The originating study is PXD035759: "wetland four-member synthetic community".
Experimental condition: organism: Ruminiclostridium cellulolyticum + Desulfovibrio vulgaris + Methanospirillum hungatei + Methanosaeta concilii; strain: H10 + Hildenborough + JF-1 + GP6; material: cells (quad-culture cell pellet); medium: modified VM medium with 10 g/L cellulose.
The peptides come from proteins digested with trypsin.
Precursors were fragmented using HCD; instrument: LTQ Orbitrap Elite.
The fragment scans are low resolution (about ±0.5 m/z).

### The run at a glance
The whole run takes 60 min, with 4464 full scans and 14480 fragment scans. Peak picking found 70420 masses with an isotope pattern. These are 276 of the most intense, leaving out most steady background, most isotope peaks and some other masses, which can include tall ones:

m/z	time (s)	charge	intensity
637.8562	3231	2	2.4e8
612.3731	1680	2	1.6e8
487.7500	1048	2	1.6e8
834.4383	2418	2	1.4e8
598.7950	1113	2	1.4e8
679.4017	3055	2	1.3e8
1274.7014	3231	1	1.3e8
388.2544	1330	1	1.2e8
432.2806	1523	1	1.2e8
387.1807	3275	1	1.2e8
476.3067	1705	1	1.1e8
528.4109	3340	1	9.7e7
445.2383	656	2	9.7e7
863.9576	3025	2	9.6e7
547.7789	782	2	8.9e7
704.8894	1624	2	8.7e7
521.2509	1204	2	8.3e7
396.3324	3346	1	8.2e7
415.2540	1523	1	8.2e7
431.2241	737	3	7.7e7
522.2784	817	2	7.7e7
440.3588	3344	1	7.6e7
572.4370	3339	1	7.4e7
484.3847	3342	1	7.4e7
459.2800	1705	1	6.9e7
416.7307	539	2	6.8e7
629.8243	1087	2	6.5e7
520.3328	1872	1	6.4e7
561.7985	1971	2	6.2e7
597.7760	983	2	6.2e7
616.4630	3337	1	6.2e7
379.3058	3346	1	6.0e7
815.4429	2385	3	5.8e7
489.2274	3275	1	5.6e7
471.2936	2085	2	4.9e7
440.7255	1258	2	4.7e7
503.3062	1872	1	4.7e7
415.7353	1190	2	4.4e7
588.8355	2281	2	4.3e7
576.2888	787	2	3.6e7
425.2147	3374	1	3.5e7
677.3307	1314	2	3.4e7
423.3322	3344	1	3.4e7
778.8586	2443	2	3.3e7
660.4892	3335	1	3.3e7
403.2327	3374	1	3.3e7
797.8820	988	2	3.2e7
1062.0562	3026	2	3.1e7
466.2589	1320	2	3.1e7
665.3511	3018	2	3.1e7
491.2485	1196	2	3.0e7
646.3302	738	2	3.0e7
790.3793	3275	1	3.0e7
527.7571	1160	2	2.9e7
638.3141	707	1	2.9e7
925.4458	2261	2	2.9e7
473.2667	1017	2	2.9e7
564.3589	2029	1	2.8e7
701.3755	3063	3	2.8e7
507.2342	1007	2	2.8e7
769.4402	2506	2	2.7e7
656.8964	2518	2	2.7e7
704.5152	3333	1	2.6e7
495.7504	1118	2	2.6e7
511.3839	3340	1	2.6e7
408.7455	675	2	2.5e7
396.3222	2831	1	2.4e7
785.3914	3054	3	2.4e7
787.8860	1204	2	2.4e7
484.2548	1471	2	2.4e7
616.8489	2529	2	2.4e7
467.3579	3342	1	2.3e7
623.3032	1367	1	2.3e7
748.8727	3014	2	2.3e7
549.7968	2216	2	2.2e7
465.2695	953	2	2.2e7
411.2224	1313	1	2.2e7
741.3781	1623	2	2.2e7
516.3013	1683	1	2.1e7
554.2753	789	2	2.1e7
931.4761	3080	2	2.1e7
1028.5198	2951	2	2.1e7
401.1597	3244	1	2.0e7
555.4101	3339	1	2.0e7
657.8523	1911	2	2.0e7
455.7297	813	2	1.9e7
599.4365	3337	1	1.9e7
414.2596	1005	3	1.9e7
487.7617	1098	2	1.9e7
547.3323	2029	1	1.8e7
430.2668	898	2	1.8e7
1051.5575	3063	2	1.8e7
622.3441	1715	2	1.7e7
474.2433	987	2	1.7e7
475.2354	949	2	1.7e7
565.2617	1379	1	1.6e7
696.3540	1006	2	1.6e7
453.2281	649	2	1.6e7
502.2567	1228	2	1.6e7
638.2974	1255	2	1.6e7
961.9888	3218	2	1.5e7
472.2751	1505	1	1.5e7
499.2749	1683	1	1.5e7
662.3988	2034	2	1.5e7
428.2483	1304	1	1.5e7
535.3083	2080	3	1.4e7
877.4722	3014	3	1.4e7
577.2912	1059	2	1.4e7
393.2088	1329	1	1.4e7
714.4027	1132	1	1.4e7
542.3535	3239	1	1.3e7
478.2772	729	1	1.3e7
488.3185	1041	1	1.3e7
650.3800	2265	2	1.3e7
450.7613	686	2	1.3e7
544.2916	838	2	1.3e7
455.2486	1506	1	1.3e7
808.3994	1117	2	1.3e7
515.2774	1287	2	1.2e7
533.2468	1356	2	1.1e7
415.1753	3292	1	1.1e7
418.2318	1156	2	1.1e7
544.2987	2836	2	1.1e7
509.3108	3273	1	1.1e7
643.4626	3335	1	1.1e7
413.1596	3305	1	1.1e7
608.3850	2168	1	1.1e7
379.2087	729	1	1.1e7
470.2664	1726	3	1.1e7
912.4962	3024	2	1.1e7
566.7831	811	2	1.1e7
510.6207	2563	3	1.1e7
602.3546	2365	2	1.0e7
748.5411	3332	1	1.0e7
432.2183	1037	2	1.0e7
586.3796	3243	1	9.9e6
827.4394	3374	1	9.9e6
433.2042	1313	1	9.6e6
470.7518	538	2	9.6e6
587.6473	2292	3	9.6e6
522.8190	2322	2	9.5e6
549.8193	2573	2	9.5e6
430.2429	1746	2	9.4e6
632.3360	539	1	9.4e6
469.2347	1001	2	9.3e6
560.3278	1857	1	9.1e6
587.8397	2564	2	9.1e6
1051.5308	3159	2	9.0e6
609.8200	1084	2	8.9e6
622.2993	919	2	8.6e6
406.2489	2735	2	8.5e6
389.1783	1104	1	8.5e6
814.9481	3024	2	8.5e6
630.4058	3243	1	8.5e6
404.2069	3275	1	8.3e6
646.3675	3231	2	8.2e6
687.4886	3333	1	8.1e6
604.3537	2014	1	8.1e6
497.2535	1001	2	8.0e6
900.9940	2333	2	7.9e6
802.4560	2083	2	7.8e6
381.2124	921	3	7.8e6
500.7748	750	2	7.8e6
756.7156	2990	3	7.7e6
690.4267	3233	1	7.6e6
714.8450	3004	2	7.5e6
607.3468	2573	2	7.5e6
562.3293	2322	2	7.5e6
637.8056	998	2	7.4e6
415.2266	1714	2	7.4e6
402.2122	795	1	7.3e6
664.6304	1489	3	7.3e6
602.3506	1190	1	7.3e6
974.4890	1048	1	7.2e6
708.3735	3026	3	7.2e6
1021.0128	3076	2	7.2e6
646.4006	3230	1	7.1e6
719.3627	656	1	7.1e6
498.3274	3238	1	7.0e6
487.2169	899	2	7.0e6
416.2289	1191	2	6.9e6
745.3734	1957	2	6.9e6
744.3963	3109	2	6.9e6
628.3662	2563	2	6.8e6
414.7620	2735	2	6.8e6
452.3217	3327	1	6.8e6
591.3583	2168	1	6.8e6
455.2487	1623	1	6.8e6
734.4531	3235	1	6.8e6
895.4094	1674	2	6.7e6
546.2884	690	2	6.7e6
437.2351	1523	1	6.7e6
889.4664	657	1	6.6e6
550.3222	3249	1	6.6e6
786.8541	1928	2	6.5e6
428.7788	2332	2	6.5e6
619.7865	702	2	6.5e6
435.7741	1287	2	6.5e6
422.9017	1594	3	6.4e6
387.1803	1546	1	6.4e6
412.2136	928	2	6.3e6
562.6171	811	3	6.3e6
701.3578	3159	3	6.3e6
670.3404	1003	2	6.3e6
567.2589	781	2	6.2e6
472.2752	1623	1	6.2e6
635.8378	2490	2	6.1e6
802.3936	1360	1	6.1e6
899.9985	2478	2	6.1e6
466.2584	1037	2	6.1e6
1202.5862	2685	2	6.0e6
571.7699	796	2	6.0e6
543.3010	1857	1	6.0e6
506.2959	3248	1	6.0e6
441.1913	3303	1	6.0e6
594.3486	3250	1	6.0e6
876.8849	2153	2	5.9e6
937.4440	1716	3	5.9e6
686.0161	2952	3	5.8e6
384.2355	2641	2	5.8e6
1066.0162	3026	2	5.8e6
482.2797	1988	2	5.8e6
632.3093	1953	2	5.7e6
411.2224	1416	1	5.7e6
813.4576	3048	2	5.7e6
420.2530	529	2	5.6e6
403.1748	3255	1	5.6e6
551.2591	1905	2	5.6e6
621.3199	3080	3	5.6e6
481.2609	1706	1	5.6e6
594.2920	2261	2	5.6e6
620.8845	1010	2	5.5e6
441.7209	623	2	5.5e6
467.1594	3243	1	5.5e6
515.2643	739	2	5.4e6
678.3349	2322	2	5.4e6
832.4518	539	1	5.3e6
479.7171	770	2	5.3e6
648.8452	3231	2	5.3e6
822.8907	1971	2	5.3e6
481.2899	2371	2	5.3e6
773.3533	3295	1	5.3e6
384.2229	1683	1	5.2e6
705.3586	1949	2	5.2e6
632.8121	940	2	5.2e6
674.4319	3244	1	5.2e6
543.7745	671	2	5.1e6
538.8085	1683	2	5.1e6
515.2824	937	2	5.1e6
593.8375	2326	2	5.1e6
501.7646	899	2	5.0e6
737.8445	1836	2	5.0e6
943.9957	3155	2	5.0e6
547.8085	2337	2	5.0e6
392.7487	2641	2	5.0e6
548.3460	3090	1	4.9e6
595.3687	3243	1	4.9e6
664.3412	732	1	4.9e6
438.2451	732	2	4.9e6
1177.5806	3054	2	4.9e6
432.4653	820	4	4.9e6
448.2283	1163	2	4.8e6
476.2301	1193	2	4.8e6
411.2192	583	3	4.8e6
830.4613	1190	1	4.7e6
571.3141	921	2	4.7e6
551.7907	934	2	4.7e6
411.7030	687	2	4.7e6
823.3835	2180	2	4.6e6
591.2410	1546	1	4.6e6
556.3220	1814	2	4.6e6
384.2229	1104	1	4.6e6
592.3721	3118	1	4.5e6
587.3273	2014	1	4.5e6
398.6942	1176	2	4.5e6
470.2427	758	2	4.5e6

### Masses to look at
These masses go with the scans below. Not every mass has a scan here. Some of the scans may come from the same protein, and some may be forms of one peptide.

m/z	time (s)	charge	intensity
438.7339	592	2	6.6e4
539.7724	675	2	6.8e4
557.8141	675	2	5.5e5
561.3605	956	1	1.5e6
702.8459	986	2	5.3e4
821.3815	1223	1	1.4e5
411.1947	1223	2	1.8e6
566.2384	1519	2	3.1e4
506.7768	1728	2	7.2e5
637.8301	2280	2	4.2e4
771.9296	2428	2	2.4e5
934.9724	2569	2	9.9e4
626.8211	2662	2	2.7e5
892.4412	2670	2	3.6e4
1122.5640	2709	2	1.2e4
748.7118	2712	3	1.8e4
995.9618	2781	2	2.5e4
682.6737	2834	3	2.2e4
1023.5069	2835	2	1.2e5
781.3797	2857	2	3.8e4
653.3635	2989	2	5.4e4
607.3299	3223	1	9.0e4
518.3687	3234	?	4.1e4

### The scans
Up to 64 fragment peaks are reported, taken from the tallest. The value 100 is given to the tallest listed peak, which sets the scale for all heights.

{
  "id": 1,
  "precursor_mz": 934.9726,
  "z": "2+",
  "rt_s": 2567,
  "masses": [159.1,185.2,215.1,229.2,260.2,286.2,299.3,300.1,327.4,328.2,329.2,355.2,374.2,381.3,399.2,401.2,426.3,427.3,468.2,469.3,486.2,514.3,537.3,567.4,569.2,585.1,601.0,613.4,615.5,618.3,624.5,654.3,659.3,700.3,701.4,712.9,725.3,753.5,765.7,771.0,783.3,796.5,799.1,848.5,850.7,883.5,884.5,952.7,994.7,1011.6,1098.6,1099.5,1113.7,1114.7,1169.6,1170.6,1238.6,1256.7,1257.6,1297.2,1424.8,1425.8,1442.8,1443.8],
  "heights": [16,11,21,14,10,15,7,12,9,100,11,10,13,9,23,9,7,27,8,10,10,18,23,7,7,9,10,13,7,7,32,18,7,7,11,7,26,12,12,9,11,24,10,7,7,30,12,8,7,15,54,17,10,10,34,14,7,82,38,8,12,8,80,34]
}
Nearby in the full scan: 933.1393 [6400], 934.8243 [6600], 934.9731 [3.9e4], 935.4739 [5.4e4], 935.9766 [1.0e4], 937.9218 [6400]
Matched peaks:
m/z 260.2: y2 +IK
m/z 374.2: y3 +N
m/z 537.3: y4 +Y
m/z 624.5: y5 +S
m/z 725.3: y6 +T
m/z 796.5: y7 +A
m/z 883.5: y8 +S
m/z 1011.6: y9 +Q
m/z 1098.6: y10 +S
m/z 1169.6: y11 +A
m/z 1256.7: y12 +S
m/z 1442.8: y13 +W
m/z 215.1: b2 +VD
m/z 328.2: b3 +L
m/z 427.3: b4 +V
m/z 613.4: b5 +W
m/z 700.3: b6 +S
m/z 1238.6: y12-H2O
m/z 712.9: y13-H2O²⁺
m/z 753.5: b7-H2O
m/z 300.1: a3
m/z 399.2: a4
m/z 159.1: W immonium
m/z 884.5: y8 iso1
m/z 1099.5: y10 iso1
m/z 1170.6: y11 iso1
m/z 1257.6: y12 iso1
m/z 1443.8: y13 iso1
Suggested sequence: VDLVWSASQSATSYNIK
How sure: 0.99
Could also be: n/a

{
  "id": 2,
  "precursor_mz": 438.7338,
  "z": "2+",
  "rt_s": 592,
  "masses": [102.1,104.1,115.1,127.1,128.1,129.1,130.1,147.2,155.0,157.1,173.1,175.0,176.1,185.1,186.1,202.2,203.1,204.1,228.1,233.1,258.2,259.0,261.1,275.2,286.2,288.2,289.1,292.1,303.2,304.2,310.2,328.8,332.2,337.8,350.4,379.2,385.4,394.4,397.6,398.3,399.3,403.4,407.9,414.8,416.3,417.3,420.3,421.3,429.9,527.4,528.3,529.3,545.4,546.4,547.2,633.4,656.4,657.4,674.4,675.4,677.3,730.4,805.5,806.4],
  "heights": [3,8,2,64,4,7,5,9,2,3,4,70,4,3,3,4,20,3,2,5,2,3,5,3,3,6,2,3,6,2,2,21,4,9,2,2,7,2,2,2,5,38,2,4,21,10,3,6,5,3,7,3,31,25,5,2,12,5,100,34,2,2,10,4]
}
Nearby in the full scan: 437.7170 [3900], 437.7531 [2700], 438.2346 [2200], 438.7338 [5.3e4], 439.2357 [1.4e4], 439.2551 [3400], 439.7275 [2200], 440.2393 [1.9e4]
Matched peaks:
m/z 147.2: y1 +K
m/z 303.2: y2 +R
m/z 416.3: y3 +I
m/z 545.4: y4 +E
m/z 674.4: y5 +E
m/z 337.8: y5²⁺
m/z 805.5: y6 +M
m/z 403.4: y6²⁺
m/z 203.1: b2 +AM
m/z 332.2: b3 +E
m/z 730.4: b6 +EIR
m/z 129.1: y1-H2O
m/z 286.2: y2-NH3
m/z 398.3: y3-H2O
m/z 399.3: y3-NH3
m/z 527.4: y4-H2O
m/z 528.3: y4-NH3
m/z 656.4: y5-H2O
m/z 328.8: y5-H2O²⁺
m/z 185.1: b2-H2O
m/z 175.0: a2
m/z 104.1: M immonium
m/z 529.3: y4-NH3 iso1
m/z 675.4: y5 iso1
m/z 806.4: y6 iso1
Suggested sequence: AMEEIRK
How sure: 0.99
Could also be: n/a

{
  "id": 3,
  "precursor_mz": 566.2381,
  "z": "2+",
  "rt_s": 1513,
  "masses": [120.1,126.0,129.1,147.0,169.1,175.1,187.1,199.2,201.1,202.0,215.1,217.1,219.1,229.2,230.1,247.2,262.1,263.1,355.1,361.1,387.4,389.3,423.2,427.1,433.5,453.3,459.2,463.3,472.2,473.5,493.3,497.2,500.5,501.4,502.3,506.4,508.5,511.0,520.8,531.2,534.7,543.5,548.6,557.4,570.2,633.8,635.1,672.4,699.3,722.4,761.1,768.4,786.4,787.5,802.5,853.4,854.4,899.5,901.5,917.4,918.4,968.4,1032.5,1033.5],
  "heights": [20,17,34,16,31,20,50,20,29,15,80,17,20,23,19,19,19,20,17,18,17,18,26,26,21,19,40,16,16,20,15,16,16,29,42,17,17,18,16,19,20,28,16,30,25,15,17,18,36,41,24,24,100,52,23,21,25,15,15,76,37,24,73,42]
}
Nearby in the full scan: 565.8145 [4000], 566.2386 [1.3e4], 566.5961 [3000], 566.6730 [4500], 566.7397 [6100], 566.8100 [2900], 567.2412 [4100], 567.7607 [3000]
Matched peaks:
m/z 147.0: y1 +K
m/z 423.2: y3 +M[Oxidation]E
m/z 570.2: y4 +F
m/z 699.3: y5 +E
m/z 786.4: y6 +S
m/z 917.4: y7 +M
m/z 459.2: y7²⁺
m/z 1032.5: y8 +D
m/z 215.1: b2 +VD
m/z 129.1: y1-H2O
m/z 187.1: a2
m/z 557.4: precursor-H2O²⁺
m/z 120.1: F immonium
m/z 787.5: y6 iso1
m/z 918.4: y7 iso1
m/z 1033.5: y8 iso1
Suggested sequence: VDMSEFM[Oxidation]EK
How sure: 0.99
Could also be: n/a

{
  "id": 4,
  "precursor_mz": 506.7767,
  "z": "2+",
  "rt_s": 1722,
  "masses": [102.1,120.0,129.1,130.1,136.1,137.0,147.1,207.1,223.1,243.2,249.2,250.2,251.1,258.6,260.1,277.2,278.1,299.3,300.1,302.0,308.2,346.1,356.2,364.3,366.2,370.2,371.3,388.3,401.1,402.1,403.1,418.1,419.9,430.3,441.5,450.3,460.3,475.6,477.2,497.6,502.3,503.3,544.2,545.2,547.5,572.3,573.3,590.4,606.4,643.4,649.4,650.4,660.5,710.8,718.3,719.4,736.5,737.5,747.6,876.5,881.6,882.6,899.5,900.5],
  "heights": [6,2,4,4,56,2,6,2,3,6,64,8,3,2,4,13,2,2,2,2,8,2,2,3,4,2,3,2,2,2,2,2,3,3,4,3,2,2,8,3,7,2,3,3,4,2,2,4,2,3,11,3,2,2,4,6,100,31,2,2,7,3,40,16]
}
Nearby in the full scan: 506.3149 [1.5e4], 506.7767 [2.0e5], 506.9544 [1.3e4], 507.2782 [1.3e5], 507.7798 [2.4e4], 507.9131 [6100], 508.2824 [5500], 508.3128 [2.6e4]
Matched peaks:
m/z 147.1: y1 +K
m/z 388.3: y3 +QL
m/z 502.3: y4 +N
m/z 649.4: y5 +F
m/z 736.5: y6 +S
m/z 899.5: y7 +Y
m/z 277.2: b2 +IY
m/z 364.3: b3 +S
m/z 129.1: y1-H2O
m/z 243.2: y2-NH3
m/z 371.3: y3-NH3
m/z 718.3: y6-H2O
m/z 719.4: y6-NH3
m/z 881.6: y7-H2O
m/z 346.1: b3-H2O
m/z 249.2: a2
m/z 120.0: F immonium
m/z 136.1: Y immonium
m/z 503.3: y4 iso1
m/z 650.4: y5 iso1
m/z 737.5: y6 iso1
m/z 882.6: y7-H2O iso1
m/z 900.5: y7 iso1
Suggested sequence: IYSFNQLK
How sure: 0.99
Could also be: n/a

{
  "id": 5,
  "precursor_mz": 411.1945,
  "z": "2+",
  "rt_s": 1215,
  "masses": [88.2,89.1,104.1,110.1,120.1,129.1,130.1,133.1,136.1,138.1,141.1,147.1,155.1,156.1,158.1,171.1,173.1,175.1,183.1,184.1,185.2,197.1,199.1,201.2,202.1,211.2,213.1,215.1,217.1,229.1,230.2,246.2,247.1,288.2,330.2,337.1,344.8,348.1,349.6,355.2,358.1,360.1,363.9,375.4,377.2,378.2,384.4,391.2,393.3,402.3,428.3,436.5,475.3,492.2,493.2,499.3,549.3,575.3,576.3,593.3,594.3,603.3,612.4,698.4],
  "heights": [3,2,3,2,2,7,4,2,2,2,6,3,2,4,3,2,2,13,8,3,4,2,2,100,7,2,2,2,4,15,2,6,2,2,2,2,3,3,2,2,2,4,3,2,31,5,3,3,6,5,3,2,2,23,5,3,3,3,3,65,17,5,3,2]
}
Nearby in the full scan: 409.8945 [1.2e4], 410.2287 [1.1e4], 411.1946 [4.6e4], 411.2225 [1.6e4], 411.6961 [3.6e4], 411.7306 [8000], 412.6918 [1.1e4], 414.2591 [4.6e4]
Matched peaks:
m/z 175.1: y1 +R
m/z 246.2: y2 +A
m/z 377.2: y3 +M
m/z 492.2: y4 +D
m/z 593.3: y5 +T
m/z 229.1: b2 +DL
m/z 330.2: b3 +T
m/z 158.1: y1-NH3
m/z 475.3: y4-NH3
m/z 575.3: y5-H2O
m/z 211.2: b2-H2O
m/z 201.2: a2
m/z 104.1: M immonium
m/z 378.2: y3 iso1
m/z 493.2: y4 iso1
m/z 594.3: y5 iso1
Suggested sequence: DLTDMAR
How sure: 0.99
Could also be: n/a

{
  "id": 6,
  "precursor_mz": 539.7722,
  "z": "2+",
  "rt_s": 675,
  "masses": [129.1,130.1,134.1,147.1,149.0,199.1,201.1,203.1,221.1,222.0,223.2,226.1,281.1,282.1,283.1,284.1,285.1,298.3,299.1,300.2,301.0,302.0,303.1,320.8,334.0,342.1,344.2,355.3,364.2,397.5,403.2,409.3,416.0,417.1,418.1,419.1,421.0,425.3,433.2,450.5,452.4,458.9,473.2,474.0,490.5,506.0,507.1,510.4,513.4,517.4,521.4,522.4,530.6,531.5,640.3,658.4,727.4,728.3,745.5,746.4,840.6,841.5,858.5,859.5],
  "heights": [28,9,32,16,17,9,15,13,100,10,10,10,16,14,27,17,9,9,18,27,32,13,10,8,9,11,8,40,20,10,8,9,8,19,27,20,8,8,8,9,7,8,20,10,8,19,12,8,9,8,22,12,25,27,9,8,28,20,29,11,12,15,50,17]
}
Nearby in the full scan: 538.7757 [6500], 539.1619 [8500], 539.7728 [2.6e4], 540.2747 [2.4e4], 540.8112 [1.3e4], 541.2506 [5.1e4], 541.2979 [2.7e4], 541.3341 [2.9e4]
Matched peaks:
m/z 134.1: y1 +D
m/z 221.1: y2 +S
m/z 334.0: y3 +L
m/z 342.1: b3 +KVN
m/z 658.4: b6 +TNT
m/z 745.5: b7 +S
m/z 858.5: b8 +L
m/z 203.1: y2-H2O
m/z 403.2: y4-H2O
m/z 425.3: b4-H2O
m/z 640.3: b6-H2O
m/z 727.4: b7-H2O
m/z 840.6: b8-H2O
m/z 841.5: b8-NH3
m/z 746.4: b7 iso1
m/z 859.5: b8 iso1
Suggested sequence: KVNTNTSLSD
How sure: 0.99
Could also be: n/a

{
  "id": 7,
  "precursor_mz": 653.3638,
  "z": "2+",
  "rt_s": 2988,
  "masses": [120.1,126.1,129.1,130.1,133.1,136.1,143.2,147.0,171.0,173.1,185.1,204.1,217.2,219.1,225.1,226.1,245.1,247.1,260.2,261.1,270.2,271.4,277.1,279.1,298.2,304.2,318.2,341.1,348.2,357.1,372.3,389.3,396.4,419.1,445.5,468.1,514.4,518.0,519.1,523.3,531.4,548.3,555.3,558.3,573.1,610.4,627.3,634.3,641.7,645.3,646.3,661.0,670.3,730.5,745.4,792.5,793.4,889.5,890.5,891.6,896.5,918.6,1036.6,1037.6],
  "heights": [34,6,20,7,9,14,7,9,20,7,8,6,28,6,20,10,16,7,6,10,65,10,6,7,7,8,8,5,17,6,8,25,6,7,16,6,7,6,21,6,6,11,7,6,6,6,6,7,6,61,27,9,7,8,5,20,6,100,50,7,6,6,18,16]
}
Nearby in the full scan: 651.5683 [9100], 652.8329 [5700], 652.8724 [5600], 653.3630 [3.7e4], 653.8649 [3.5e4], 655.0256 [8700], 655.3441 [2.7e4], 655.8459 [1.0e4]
Matched peaks:
m/z 147.0: y1 +K
m/z 204.1: y2 +G
m/z 261.1: y3 +G
m/z 348.2: y4 +S
m/z 548.3: y6 +SI
m/z 645.3: y7 +P
m/z 792.5: y8 +F
m/z 889.5: y9 +P
m/z 445.5: y9²⁺
m/z 1036.6: y10 +F
m/z 171.0: b2 +IG
m/z 270.2: b3 +V
m/z 514.4: b5 +FP
m/z 129.1: y1-H2O
m/z 627.3: y7-H2O
m/z 143.2: a2
m/z 389.3: a4
m/z 120.1: F immonium
m/z 646.3: y7 iso1
m/z 793.4: y8 iso1
m/z 890.5: y9 iso1
Suggested sequence: IGVFPFPSISGGK
How sure: 0.99
Could also be: n/a

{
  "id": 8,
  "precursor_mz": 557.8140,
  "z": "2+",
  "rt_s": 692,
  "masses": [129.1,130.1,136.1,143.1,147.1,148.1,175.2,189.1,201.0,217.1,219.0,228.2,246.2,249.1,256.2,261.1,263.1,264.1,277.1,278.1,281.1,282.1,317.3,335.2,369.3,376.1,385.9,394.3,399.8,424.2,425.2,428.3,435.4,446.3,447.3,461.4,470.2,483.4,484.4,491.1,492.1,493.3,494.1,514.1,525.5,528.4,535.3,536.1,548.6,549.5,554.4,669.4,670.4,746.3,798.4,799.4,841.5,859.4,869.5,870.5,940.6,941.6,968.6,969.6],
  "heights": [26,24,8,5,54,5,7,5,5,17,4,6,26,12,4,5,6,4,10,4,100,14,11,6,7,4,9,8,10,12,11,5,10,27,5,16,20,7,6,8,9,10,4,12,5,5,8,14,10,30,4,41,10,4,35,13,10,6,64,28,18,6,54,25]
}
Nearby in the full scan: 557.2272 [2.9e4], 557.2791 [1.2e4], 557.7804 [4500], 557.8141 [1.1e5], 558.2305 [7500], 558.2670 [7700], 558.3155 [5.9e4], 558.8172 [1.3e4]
Matched peaks:
m/z 147.1: y1 +K
m/z 246.2: y2 +V
m/z 317.3: y3 +A
m/z 446.3: y4 +E
m/z 281.1: y5²⁺ +D
m/z 746.3: y7 +GQ
m/z 859.4: y8 +I
m/z 256.2: b2 +RV
m/z 369.3: b3 +I
m/z 554.4: b5 +GQ
m/z 669.4: b6 +D
m/z 798.4: b7 +E
m/z 399.8: b7²⁺
m/z 869.5: b8 +A
m/z 435.4: b8²⁺
m/z 968.6: b9 +V
m/z 428.3: y4-H2O
m/z 129.1: a1 or y1-H2O
m/z 841.5: y8-H2O or a8
m/z 940.6: y9-H2O or a9
m/z 447.3: y4 iso1
m/z 670.4: b6 iso1
m/z 799.4: b7 iso1
m/z 870.5: b8 iso1
m/z 969.6: b9 iso1
Suggested sequence: RVIGQDEAVK
How sure: 0.99
Could also be: n/a

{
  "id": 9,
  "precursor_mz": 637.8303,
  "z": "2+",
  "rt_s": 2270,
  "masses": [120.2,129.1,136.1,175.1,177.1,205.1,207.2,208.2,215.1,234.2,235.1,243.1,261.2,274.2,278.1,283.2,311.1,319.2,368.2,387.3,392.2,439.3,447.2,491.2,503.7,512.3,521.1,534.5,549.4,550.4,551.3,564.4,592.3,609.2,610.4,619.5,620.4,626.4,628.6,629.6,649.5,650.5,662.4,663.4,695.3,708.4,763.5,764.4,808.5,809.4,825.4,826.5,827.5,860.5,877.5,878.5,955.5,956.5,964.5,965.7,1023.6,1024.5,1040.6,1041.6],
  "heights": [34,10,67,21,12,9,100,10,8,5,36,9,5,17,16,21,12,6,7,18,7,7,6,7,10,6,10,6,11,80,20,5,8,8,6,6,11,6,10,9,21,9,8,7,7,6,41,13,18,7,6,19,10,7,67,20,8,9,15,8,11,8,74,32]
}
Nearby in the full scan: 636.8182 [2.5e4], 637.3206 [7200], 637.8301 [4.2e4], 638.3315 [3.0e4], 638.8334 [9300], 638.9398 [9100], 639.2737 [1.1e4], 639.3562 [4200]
Matched peaks:
m/z 175.1: y1 +R
m/z 274.2: y2 +V
m/z 387.3: y3 +I
m/z 550.4: y4 +Y
m/z 649.5: y5 +V
m/z 763.5: y6 +N
m/z 877.5: y7 +N
m/z 439.3: y7²⁺
m/z 1040.6: y8 +Y
m/z 521.1: y8²⁺
m/z 235.1: b2 +SF
m/z 512.3: b4 +YN
m/z 626.4: b5 +N
m/z 1023.6: y8-NH3
m/z 609.2: b5-NH3
m/z 708.4: b6-NH3
m/z 207.2: a2
m/z 120.2: F immonium
m/z 136.1: Y immonium
m/z 551.3: y4 iso1
m/z 650.5: y5 iso1
m/z 764.4: y6 iso1
m/z 878.5: y7 iso1
m/z 1024.5: y8-NH3 iso1
m/z 1041.6: y8 iso1
Suggested sequence: SFYNNVYIVR
How sure: 0.99
Could also be: n/a

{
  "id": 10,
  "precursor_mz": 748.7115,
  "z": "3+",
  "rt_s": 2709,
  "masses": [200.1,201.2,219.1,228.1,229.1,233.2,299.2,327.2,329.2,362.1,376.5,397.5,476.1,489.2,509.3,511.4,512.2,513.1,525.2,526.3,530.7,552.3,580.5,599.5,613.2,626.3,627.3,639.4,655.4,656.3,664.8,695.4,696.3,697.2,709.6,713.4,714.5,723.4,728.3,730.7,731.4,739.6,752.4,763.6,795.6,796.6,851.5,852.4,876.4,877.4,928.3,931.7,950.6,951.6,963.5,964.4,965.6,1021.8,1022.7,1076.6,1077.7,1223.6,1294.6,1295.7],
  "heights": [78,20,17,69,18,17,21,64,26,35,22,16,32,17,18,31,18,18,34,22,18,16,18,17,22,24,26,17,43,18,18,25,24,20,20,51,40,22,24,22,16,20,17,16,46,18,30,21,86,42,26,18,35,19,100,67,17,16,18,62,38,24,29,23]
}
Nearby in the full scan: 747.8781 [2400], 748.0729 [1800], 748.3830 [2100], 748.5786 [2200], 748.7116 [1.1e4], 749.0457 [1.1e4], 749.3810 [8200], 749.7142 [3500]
Matched peaks:
m/z 362.1: y4
m/z 525.2: y5 +Y
m/z 626.3: y6 +T
m/z 713.4: y7 +S
m/z 876.4: y8 +Y
m/z 963.5: y9 +S
m/z 1076.6: y10 +L
m/z 1223.6: y11 +M[Oxidation]
m/z 1294.6: y12 +A
m/z 795.6: y15²⁺ +PVV
m/z 228.1: b2 +NL
m/z 327.2: b3 +V
m/z 655.4: b6 +QAE
m/z 752.4: b7 +P
m/z 851.5: b8 +V
m/z 950.6: b9 +V
m/z 511.4: b10²⁺ +A
m/z 695.4: y7-H2O
m/z 509.3: b5-NH3
m/z 299.2: a3
m/z 200.1: a2 or y2-H2O
m/z 656.3: b6 iso1
m/z 852.4: b8 iso1
m/z 877.4: y8 iso1
m/z 951.6: b9 iso1
m/z 964.4: y9 iso1
m/z 1077.7: y10 iso1
m/z 1295.7: y12 iso1
Suggested sequence: NLVQAEPVVAM[Oxidation]LSYSTYGSAK
How sure: 0.99
Could also be: n/a

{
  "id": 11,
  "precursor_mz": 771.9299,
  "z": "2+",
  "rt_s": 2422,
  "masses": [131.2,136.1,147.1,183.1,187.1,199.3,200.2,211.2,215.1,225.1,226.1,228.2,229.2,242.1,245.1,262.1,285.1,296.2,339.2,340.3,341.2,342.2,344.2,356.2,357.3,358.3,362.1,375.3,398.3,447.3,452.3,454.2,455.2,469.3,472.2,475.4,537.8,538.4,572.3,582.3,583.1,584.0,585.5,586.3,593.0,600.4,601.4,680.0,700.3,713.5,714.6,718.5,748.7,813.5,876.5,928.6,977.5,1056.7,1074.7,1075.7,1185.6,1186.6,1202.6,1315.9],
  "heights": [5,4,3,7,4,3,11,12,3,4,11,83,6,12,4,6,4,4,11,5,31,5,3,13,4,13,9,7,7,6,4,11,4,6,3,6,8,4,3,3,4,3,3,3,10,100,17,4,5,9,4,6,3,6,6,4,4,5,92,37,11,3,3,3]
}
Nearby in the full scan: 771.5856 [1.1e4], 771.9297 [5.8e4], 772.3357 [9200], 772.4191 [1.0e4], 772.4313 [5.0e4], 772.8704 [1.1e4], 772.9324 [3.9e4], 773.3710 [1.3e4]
Matched peaks:
m/z 147.1: y1 +K
m/z 262.1: y2 +D
m/z 375.3: y3 +I
m/z 600.4: y5 +PQ
m/z 713.5: y6 +I
m/z 876.5: y7 +Y
m/z 977.5: y8 +T
m/z 1074.7: y9 +P
m/z 537.8: y9²⁺
m/z 1202.6: y10 +Q
m/z 1315.9: y11 +L
m/z 228.2: b2 +IN
m/z 341.2: b3 +L
m/z 469.3: b4 +Q
m/z 245.1: y2-NH3
m/z 358.3: y3-NH3
m/z 582.3: y5-H2O
m/z 1185.6: y10-NH3
m/z 593.0: y10-H2O²⁺
m/z 211.2: b2-NH3
m/z 452.3: b4-NH3
m/z 813.5: b7-NH3
m/z 200.2: a2
m/z 538.4: a5
m/z 136.1: Y immonium
m/z 601.4: y5 iso1
m/z 714.6: y6 iso1
m/z 1075.7: y9 iso1
m/z 1186.6: y10-NH3 iso1
Suggested sequence: INLQPTYIPQIDK
How sure: 0.99
Could also be: n/a

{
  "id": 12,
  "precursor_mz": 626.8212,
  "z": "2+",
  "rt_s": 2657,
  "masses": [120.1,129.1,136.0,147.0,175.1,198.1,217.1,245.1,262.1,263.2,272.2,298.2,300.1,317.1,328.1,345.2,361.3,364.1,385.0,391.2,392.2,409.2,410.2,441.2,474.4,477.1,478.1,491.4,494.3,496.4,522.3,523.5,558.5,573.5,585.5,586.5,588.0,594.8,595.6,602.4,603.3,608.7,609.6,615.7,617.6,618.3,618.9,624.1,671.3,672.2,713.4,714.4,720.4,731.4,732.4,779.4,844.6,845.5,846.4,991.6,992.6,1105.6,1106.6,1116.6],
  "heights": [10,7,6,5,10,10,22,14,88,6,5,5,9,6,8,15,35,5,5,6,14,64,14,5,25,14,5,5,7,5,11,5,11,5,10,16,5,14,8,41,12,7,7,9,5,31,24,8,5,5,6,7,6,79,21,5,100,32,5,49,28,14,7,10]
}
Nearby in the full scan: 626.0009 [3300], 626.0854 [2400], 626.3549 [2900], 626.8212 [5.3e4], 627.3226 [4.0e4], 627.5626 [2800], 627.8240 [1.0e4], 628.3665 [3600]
Matched peaks:
m/z 175.1: y1 +R
m/z 361.3: y3 +VS
m/z 474.4: y4 +I
m/z 602.4: y5 +Q
m/z 731.4: y6 +E
m/z 844.6: y7 +L
m/z 991.6: y8 +F
m/z 496.4: y8²⁺
m/z 1105.6: y9 +N
m/z 409.2: b3 +M[Oxidation]NF
m/z 522.3: b4 +L
m/z 779.4: b6 +EQ
m/z 713.4: y6-H2O
m/z 714.4: y6-NH3
m/z 245.1: b2-NH3
m/z 391.2: b3-H2O
m/z 392.2: b3-NH3
m/z 494.3: a4
m/z 262.1: b2 or y2
m/z 618.3: precursor-H2O²⁺
m/z 410.2: b3 iso1
m/z 603.3: y5 iso1
m/z 732.4: y6 iso1
m/z 845.5: y7 iso1
m/z 992.6: y8 iso1
m/z 1106.6: y9 iso1
Suggested sequence: M[Oxidation]NFLEQIVSR
How sure: 0.99
Could also be: n/a

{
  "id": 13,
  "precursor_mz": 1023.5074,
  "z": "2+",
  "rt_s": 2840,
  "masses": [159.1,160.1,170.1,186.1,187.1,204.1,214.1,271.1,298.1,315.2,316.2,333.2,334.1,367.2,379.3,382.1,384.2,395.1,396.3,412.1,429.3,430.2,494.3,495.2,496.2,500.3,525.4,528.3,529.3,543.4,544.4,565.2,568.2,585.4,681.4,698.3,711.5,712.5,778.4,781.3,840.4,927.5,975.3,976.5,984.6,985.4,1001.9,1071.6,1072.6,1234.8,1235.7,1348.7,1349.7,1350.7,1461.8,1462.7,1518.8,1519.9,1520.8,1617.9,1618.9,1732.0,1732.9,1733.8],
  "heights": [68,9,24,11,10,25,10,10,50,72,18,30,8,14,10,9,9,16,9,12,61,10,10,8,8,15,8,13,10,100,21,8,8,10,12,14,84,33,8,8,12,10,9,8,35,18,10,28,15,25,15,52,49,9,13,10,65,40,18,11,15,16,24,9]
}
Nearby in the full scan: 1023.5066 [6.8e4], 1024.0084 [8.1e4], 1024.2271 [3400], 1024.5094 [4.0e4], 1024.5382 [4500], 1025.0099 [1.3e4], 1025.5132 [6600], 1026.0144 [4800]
Matched peaks:
m/z 333.2: y2 +WK
m/z 543.4: y4 +PI
m/z 711.5: y6 +PA
m/z 840.4: y7 +E
m/z 927.5: y8 +S
m/z 984.6: y9 +G
m/z 1071.6: y10 +S
m/z 1234.8: y11 +Y
m/z 1348.7: y12 +N
m/z 1461.8: y13 +I
m/z 1518.8: y14 +G
m/z 1617.9: y15 +V
m/z 1732.0: y16 +N
m/z 315.2: b2 +WQ
m/z 429.3: b3 +N
m/z 528.3: b4 +V
m/z 585.4: b5 +G
m/z 698.3: b6 +I
m/z 525.4: y4-H2O
m/z 298.1: b2-NH3
m/z 568.2: b5-NH3
m/z 681.4: b6-NH3
m/z 500.3: a4
m/z 430.2: b3 iso1
m/z 544.4: y4 iso1
m/z 712.5: y6 iso1
m/z 985.4: y9 iso1
m/z 1072.6: y10 iso1
m/z 1235.7: y11 iso1
m/z 1349.7: y12 iso1
m/z 1462.7: y13 iso1
m/z 1519.9: y14 iso1
Suggested sequence: WQNVGINYSGSEPAPIWK
How sure: 0.99
Could also be: n/a

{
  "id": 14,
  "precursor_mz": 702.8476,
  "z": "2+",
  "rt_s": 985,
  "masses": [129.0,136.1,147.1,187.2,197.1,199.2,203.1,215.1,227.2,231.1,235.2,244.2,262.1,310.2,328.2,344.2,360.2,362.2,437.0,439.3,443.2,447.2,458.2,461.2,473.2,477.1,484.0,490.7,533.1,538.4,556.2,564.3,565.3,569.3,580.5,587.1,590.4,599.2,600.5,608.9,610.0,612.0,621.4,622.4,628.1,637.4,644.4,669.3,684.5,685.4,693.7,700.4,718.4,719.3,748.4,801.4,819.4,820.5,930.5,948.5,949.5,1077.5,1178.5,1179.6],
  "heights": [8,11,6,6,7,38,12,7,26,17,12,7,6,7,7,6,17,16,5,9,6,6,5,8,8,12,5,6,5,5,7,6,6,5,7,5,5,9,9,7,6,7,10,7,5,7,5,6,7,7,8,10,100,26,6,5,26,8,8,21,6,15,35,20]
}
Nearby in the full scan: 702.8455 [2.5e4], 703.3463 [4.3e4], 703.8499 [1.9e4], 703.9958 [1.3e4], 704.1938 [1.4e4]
Matched peaks:
m/z 147.1: y1 +K
m/z 362.2: y4 +GSA
m/z 477.1: y5 +N[Deamidated]
m/z 564.3: y6 +S
m/z 621.4: y7 +G
m/z 718.4: y8 +P
m/z 819.4: y9 +T
m/z 948.5: y10 +E
m/z 1077.5: y11 +E
m/z 1178.5: y12 +T
m/z 227.2: b2 +IL
m/z 328.2: b3 +T
m/z 344.2: y4-H2O
m/z 700.4: y8-H2O
m/z 801.4: y9-H2O
m/z 310.2: b3-H2O
m/z 439.3: b4-H2O
m/z 569.3: b5-NH3
m/z 669.3: b6-H2O
m/z 199.2: a2
m/z 693.7: precursor-H2O²⁺
m/z 719.3: y8 iso1
m/z 820.5: y9 iso1
m/z 949.5: y10 iso1
m/z 1179.6: y12 iso1
Suggested sequence: ILTEETPGSN[Deamidated]GSAK
How sure: 0.98
Could also be: n/a

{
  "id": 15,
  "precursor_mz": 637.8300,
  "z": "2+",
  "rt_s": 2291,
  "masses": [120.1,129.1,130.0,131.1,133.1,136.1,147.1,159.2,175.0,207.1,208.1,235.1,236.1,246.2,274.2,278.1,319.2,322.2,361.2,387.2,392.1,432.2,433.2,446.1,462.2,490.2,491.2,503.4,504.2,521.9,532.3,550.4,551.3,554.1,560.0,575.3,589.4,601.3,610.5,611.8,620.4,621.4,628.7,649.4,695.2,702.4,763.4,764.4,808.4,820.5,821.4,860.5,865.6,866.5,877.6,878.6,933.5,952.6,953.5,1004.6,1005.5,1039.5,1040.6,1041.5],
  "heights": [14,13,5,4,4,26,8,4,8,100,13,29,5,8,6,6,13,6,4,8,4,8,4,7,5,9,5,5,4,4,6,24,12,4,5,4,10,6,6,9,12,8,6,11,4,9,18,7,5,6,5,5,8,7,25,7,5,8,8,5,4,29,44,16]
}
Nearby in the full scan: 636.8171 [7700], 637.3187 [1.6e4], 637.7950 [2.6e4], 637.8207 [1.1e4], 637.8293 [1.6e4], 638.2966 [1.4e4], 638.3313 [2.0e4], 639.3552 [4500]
The same precursor as scan 9 and at about the same time. Recurring here: that scan's y1, y2, y3, y4, y5, y6, y7 and y8.
Matched peaks:
m/z 175.0: y1 +R
m/z 274.2: y2 +V
m/z 387.2: y3 +I
m/z 550.4: y4 +Y
m/z 649.4: y5 +V
m/z 763.4: y6 +N
m/z 877.6: y7 +N
m/z 1040.6: y8 +Y
m/z 235.1: b2 +SF
m/z 532.3: y4-H2O
m/z 207.1: a2
m/z 120.1: F immonium
m/z 136.1: Y immonium
m/z 764.4: y6 iso1
m/z 878.6: y7 iso1
m/z 1041.5: y8 iso1
Suggested sequence: SFYNNVYIVR
How sure: 0.99
Could also be: n/a

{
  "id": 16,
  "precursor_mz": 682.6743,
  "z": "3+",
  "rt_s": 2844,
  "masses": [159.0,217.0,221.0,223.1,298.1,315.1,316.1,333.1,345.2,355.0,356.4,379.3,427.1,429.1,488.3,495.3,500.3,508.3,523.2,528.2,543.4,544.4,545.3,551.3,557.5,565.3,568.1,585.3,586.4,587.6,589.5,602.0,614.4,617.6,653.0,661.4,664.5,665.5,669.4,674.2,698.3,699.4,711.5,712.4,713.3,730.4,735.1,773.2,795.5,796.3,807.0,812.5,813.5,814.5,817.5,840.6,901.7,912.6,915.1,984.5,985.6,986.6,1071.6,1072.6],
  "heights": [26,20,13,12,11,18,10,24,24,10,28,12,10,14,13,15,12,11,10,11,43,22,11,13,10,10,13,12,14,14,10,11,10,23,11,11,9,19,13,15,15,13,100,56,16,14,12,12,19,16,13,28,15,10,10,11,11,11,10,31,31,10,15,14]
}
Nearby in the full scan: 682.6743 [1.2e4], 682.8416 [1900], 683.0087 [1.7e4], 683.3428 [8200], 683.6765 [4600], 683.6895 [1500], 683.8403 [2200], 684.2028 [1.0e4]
The same neutral mass as scan 13, in a different charge state and at about the same time. Shared peaks include scan 13's b4, b5, b6, y2, y4, y6, y9 and y10.
Matched peaks:
m/z 333.1: y2 +WK
m/z 543.4: y4 +PI
m/z 614.4: y5 +A
m/z 711.5: y6 +P
m/z 356.4: y6²⁺
m/z 984.5: y9 +GSE
m/z 1071.6: y10 +S
m/z 315.1: b2 +WQ
m/z 429.1: b3 +N
m/z 528.2: b4 +V
m/z 585.3: b5 +G
m/z 698.3: b6 +I
m/z 812.5: b7 +N
m/z 298.1: b2-NH3
m/z 712.4: y6 iso1
m/z 813.5: b7 iso1
Suggested sequence: WQNVGINYSGSEPAPIWK
How sure: 0.99
Could also be: n/a

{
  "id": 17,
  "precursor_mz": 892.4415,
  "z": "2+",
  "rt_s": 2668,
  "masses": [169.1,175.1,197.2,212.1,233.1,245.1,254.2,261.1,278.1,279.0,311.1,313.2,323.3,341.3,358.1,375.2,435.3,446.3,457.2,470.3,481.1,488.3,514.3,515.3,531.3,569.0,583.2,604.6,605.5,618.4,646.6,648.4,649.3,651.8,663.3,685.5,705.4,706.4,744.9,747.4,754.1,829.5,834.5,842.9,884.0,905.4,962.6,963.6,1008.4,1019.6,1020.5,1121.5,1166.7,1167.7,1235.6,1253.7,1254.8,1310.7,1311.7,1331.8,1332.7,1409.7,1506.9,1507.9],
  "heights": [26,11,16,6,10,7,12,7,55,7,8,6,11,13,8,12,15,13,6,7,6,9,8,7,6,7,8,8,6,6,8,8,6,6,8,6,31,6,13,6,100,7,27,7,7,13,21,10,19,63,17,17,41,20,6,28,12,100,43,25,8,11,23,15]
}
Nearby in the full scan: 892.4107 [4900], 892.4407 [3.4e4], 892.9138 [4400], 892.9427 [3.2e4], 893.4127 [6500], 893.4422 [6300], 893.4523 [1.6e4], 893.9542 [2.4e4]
Matched peaks:
m/z 175.1: y1 +R
m/z 435.3: y3 +FI
m/z 648.4: y6 +GGV
m/z 705.4: y7 +G
m/z 834.5: y8 +E
m/z 905.4: y9 +A
m/z 962.6: y10 +G
m/z 1019.6: y11 +G
m/z 1166.7: y12 +F
m/z 1253.7: y13 +S
m/z 1310.7: y14 +G
m/z 1409.7: y15 +V
m/z 1506.9: y16 +P
m/z 754.1: y16²⁺
m/z 278.1: b2 +YN
m/z 375.2: b3 +P
m/z 531.3: b5 +VG
m/z 618.4: b6 +S
m/z 1235.6: y13-H2O
m/z 744.9: y16-H2O²⁺
m/z 261.1: b2-NH3
m/z 358.1: b3-NH3
m/z 457.2: b4-NH3
m/z 514.3: b5-NH3
m/z 747.4: b7-H2O
m/z 1331.8: b15-H2O
m/z 446.3: a4
m/z 706.4: y7 iso1
m/z 963.6: y10 iso1
m/z 1020.5: y11 iso1
m/z 1167.7: y12 iso1
m/z 1254.8: y13 iso1
m/z 1311.7: y14 iso1
m/z 1507.9: y16 iso1
Suggested sequence: YNPVGSFGGAEGGGVFIR
How sure: 0.99
Could also be: n/a

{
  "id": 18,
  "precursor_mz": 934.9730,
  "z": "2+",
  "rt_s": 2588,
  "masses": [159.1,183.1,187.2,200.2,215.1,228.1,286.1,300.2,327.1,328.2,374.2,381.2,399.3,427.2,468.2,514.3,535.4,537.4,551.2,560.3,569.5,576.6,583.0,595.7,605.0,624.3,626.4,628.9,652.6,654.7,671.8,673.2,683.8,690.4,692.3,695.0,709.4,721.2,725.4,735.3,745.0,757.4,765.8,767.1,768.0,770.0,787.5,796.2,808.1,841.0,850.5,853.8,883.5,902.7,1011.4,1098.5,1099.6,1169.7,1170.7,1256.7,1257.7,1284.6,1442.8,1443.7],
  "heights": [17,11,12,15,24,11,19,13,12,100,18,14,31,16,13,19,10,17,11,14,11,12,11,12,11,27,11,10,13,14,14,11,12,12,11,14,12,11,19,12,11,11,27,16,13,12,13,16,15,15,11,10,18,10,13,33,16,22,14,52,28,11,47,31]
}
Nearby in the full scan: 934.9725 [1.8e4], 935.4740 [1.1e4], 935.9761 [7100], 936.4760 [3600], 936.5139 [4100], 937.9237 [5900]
Same precursor as scan 1 and at about the same time. Recurring here: that scan's y5, y6, y8, y9, y10, y11, y12 and y13.
Matched peaks:
m/z 374.2: y3 +NIK
m/z 537.4: y4 +Y
m/z 624.3: y5 +S
m/z 725.4: y6 +T
m/z 883.5: y8 +SA
m/z 1011.4: y9 +Q
m/z 1098.5: y10 +S
m/z 1169.7: y11 +A
m/z 1256.7: y12 +S
m/z 628.9: y12²⁺
m/z 1442.8: y13 +W
m/z 215.1: b2 +VD
m/z 328.2: b3 +L
m/z 427.2: b4 +V
m/z 187.2: a2
m/z 300.2: a3
m/z 399.3: a4
m/z 159.1: W immonium
m/z 1099.6: y10 iso1
m/z 1170.7: y11 iso1
m/z 1257.7: y12 iso1
m/z 1443.7: y13 iso1
Suggested sequence: VDLVWSASQSATSYNIK
How sure: 0.99
Could also be: n/a

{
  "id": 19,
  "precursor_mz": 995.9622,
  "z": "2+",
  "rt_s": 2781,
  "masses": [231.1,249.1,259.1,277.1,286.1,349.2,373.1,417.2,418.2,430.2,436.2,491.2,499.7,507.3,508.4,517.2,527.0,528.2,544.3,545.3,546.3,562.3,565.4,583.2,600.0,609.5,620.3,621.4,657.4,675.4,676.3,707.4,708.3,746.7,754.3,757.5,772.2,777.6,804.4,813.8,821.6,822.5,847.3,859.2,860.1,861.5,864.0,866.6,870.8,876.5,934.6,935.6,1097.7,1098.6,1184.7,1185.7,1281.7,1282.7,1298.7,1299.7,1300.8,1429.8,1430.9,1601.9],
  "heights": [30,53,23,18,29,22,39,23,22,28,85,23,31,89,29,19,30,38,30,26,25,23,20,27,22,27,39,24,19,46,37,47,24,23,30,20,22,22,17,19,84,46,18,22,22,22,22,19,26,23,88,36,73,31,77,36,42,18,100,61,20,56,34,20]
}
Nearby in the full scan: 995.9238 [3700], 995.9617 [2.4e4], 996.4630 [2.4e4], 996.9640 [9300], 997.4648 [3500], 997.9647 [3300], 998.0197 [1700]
Matched peaks:
m/z 349.2: y3 +TTK
m/z 436.2: y4 +S
m/z 507.3: y5 +A
m/z 620.3: y6 +L
m/z 707.4: y7 +S
m/z 821.6: y8 +N
m/z 934.6: y9 +L
m/z 1097.7: y10 +Y
m/z 1184.7: y11 +S
m/z 1298.7: y12 +N
m/z 1429.8: y13 +M
m/z 277.1: b2 +EF
m/z 562.3: b5 +NGN
m/z 804.4: y8-NH3
m/z 259.1: b2-H2O
m/z 373.1: b3-H2O
m/z 430.2: b4-H2O
m/z 544.3: b5-H2O
m/z 675.4: b6-H2O
m/z 876.5: b8-H2O
m/z 249.1: a2
m/z 508.4: y5 iso1
m/z 708.3: y7 iso1
m/z 822.5: y8 iso1
m/z 935.6: y9 iso1
m/z 1098.6: y10 iso1
m/z 1185.7: y11 iso1
m/z 1299.7: y12 iso1
m/z 1430.9: y13 iso1
Suggested sequence: EFNGNMNSYLNSLASTTK
How sure: 0.99
Could also be: n/a

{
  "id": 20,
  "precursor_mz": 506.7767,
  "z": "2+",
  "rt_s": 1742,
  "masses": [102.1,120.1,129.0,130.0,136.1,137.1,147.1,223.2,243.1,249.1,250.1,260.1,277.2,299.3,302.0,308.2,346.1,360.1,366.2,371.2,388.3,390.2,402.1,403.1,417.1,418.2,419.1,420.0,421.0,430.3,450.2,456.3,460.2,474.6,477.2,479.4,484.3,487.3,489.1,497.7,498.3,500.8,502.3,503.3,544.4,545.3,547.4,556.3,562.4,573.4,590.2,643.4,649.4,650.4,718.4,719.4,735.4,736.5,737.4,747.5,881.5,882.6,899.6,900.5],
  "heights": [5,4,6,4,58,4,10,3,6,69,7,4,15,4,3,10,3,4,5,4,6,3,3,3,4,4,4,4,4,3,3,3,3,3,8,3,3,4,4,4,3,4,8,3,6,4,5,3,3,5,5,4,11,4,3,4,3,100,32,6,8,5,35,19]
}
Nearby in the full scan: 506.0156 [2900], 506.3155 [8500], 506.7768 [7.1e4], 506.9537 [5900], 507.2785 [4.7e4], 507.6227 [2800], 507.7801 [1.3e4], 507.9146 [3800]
The same precursor as scan 4 and at about the same time. Recurring here: scan 4's b2, y1, y3, y4, y5, y6 and y7.
Matched peaks:
m/z 147.1: y1 +K
m/z 388.3: y3 +QL
m/z 502.3: y4 +N
m/z 649.4: y5 +F
m/z 736.5: y6 +S
m/z 899.6: y7 +Y
m/z 277.2: b2 +IY
m/z 371.2: y3-NH3
m/z 484.3: y4-H2O
m/z 718.4: y6-H2O
m/z 719.4: y6-NH3
m/z 881.5: y7-H2O
m/z 735.4: b6-H2O
m/z 249.1: a2
m/z 120.1: F immonium
m/z 136.1: Y immonium
m/z 503.3: y4 iso1
m/z 650.4: y5 iso1
m/z 737.4: y6 iso1
m/z 882.6: y7-H2O iso1
m/z 900.5: y7 iso1
Suggested sequence: IYSFNQLK
How sure: 0.99
Could also be: n/a

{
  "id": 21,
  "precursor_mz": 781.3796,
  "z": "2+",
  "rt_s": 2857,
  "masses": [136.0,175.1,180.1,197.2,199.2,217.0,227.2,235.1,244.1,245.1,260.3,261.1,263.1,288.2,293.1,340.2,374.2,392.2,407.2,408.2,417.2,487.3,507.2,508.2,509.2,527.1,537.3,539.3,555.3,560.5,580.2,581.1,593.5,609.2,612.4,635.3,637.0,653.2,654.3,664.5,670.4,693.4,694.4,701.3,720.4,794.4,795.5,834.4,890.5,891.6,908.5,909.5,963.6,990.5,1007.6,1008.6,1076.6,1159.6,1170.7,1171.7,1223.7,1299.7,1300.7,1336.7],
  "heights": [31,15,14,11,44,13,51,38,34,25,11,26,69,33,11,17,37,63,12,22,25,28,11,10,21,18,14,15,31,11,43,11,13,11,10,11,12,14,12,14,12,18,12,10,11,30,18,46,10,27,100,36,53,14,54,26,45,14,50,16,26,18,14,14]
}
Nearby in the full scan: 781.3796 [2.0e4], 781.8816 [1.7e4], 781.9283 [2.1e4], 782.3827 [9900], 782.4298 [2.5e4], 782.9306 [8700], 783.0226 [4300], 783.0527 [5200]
Matched peaks:
m/z 175.1: y1 +R
m/z 288.2: y2 +L
m/z 417.2: y3 +E
m/z 580.2: y4 +Y
m/z 693.4: y5 +L
m/z 794.4: y6 +T
m/z 908.5: y7 +N
m/z 1007.6: y8 +V
m/z 1170.7: y9 +Y
m/z 1299.7: y10 +E
m/z 263.1: b2 +FD
m/z 392.2: b3 +E
m/z 555.3: b4 +Y
m/z 654.3: b5 +V
m/z 890.5: y7-H2O
m/z 990.5: y8-NH3
m/z 374.2: b3-H2O
m/z 537.3: b4-H2O
m/z 235.1: a2
m/z 527.1: a4
m/z 136.0: Y immonium
m/z 581.1: y4 iso1
m/z 795.5: y6 iso1
m/z 909.5: y7 iso1
m/z 1008.6: y8 iso1
m/z 1171.7: y9 iso1
m/z 1300.7: y10 iso1
Suggested sequence: FDEYVNTLYELR
How sure: 0.99
Could also be: n/a

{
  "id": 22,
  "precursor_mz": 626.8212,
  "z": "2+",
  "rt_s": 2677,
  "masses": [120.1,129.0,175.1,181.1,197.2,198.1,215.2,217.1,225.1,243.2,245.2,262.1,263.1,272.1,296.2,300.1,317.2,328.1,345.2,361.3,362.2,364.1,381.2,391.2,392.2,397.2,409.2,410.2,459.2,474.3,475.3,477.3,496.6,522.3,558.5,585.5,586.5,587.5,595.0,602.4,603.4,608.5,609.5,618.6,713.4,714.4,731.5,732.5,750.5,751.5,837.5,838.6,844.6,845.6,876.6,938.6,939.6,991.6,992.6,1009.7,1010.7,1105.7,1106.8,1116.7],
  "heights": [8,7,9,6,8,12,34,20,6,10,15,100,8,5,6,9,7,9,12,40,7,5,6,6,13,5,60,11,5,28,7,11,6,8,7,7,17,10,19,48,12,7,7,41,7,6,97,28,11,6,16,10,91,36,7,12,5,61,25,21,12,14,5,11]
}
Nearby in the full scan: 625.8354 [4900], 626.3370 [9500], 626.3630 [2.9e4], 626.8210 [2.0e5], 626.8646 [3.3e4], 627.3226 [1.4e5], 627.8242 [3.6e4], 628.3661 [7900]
The same precursor as scan 12 and at about the same time. Recurring here: scan 12's y1, y3, y4, y5, y6, y7, y8 and y9.
Matched peaks:
m/z 175.1: y1 +R
m/z 361.3: y3 +VS
m/z 474.3: y4 +I
m/z 602.4: y5 +Q
m/z 731.5: y6 +E
m/z 844.6: y7 +L
m/z 991.6: y8 +F
m/z 1105.7: y9 +N
m/z 409.2: b3 +M[Oxidation]NF
m/z 522.3: b4 +L
m/z 585.5: y5-NH3
m/z 713.4: y6-H2O
m/z 391.2: b3-H2O
m/z 392.2: b3-NH3
m/z 381.2: a3
m/z 245.2: b2-NH3 or y2-NH3
m/z 262.1: b2 or y2
m/z 362.2: y3 iso1
m/z 410.2: b3 iso1
m/z 475.3: y4 iso1
m/z 603.4: y5 iso1
m/z 732.5: y6 iso1
m/z 845.6: y7 iso1
m/z 992.6: y8 iso1
m/z 1106.8: y9 iso1
Suggested sequence: M[Oxidation]NFLEQIVSR
How sure: 0.99
Could also be: n/a

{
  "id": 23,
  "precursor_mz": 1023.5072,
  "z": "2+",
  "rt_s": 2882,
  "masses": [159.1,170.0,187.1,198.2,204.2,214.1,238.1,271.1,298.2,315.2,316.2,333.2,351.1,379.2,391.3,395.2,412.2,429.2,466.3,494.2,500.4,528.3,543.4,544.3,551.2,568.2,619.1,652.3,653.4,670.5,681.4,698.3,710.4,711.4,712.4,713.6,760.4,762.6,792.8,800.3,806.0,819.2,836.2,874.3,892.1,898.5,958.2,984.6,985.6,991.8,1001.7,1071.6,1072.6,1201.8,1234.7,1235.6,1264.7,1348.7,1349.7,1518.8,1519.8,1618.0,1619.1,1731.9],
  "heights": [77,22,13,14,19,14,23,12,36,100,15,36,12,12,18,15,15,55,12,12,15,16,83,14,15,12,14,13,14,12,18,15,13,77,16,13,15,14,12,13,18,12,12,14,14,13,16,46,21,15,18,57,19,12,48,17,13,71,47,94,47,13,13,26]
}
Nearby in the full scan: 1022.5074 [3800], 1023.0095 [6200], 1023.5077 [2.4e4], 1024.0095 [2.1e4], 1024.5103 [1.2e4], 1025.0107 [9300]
The same precursor as scan 13. Recurring here: scan 13's y6, y9, y10, y11, y12, y14, y15 and y16.
Matched peaks:
m/z 333.2: y2 +WK
m/z 543.4: y4 +PI
m/z 711.4: y6 +PA
m/z 984.6: y9 +GSE
m/z 1071.6: y10 +S
m/z 1234.7: y11 +Y
m/z 1348.7: y12 +N
m/z 1518.8: y14 +GI
m/z 1618.0: y15 +V
m/z 1731.9: y16 +N
m/z 315.2: b2 +WQ
m/z 429.2: b3 +N
m/z 528.3: b4 +V
m/z 698.3: b6 +GI
m/z 298.2: b2-NH3
m/z 412.2: b3-NH3
m/z 568.2: b5-NH3
m/z 681.4: b6-NH3
m/z 500.4: a4
m/z 670.5: a6
m/z 544.3: y4 iso1
m/z 712.4: y6 iso1
m/z 985.6: y9 iso1
m/z 1072.6: y10 iso1
m/z 1235.6: y11 iso1
m/z 1349.7: y12 iso1
m/z 1519.8: y14 iso1
m/z 1619.1: y15 iso1
Suggested sequence: WQNVGINYSGSEPAPIWK
How sure: 0.99
Could also be: n/a

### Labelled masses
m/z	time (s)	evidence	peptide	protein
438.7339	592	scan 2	AMEEIRK	ATPase AAA-2 domain protein (B8I5P7)
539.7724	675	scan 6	KVNTNTSLSD	Cellulosome anchoring protein cohesin region (B8I269)
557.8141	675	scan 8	RVIGQDEAVK	ATPase AAA-2 domain protein (B8I5P7)
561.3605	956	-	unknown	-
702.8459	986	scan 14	ILTEETPGSN[Deamidated]GSAK	ATPase AAA-2 domain protein (B8I5P7)
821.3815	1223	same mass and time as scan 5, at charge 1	DLTDMAR	ATPase AAA-2 domain protein (B8I5P7)
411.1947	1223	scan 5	DLTDMAR	ATPase AAA-2 domain protein (B8I5P7)
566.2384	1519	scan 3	VDMSEFM[Oxidation]EK	ATPase AAA-2 domain protein (B8I5P7)
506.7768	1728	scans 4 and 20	IYSFNQLK	PpiC-type peptidyl-prolyl cis-trans isomerase (B8I7X2)
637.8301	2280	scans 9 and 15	SFYNNVYIVR	PpiC-type peptidyl-prolyl cis-trans isomerase (B8I7X2)
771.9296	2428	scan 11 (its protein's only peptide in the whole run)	INLQPTYIPQIDK	Glyoxalase/bleomycin resistance protein/dioxygenase (B8I9D7) (rests on one peptide)
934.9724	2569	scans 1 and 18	VDLVWSASQSATSYNIK	Cellulosome anchoring protein cohesin region (B8I269)
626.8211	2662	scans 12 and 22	M[Oxidation]NFLEQIVSR	Phosphate acetyltransferase (B8I448)
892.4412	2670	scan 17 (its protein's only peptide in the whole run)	YNPVGSFGGAEGGGVFIR	TonB-dependent receptor (Q72FW3) (rests on one peptide)
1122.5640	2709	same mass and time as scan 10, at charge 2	NLVQAEPVVAM[Oxidation]LSYSTYGSAK	Phosphate acetyltransferase (B8I448)
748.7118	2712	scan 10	NLVQAEPVVAM[Oxidation]LSYSTYGSAK	Phosphate acetyltransferase (B8I448)
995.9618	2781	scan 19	EFNGNMNSYLNSLASTTK	PpiC-type peptidyl-prolyl cis-trans isomerase (B8I7X2)
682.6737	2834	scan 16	WQNVGINYSGSEPAPIWK	Cellulosome anchoring protein cohesin region (B8I269)
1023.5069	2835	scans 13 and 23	WQNVGINYSGSEPAPIWK	Cellulosome anchoring protein cohesin region (B8I269)
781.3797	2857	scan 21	FDEYVNTLYELR	Phosphate acetyltransferase (B8I448)
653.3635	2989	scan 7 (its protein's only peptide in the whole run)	IGVFPFPSISGGK	Extracellular solute-binding protein family 1 (B8HZZ3) (rests on one peptide)
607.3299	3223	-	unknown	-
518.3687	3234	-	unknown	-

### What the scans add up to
- Scans 1, 6, 13, 16, 18 and 23: 3 peptides of Cellulosome anchoring protein cohesin region (Ccel_1543, B8I269). These scans cover residues 36-53, 134-143 and 332-348 of its 782 residues.
- Scans 2, 3, 5, 8 and 14: 5 peptides of ATPase AAA-2 domain protein (Ccel_0327, B8I5P7). These scans cover residues 141-154, 171-177, 266-272, 511-520 and 574-582 of its 810 residues.
- Scans 4, 9, 15, 19 and 20: 3 peptides of PpiC-type peptidyl-prolyl cis-trans isomerase (Ccel_0751, B8I7X2). These scans cover residues 119-136, 155-164 and 300-307 of its 347 residues.
- Scans 10, 12, 21 and 22: 3 peptides of Phosphate acetyltransferase (Ccel_2137, B8I448). These scans cover residues 1-10, 75-86 and 196-216 of its 331 residues.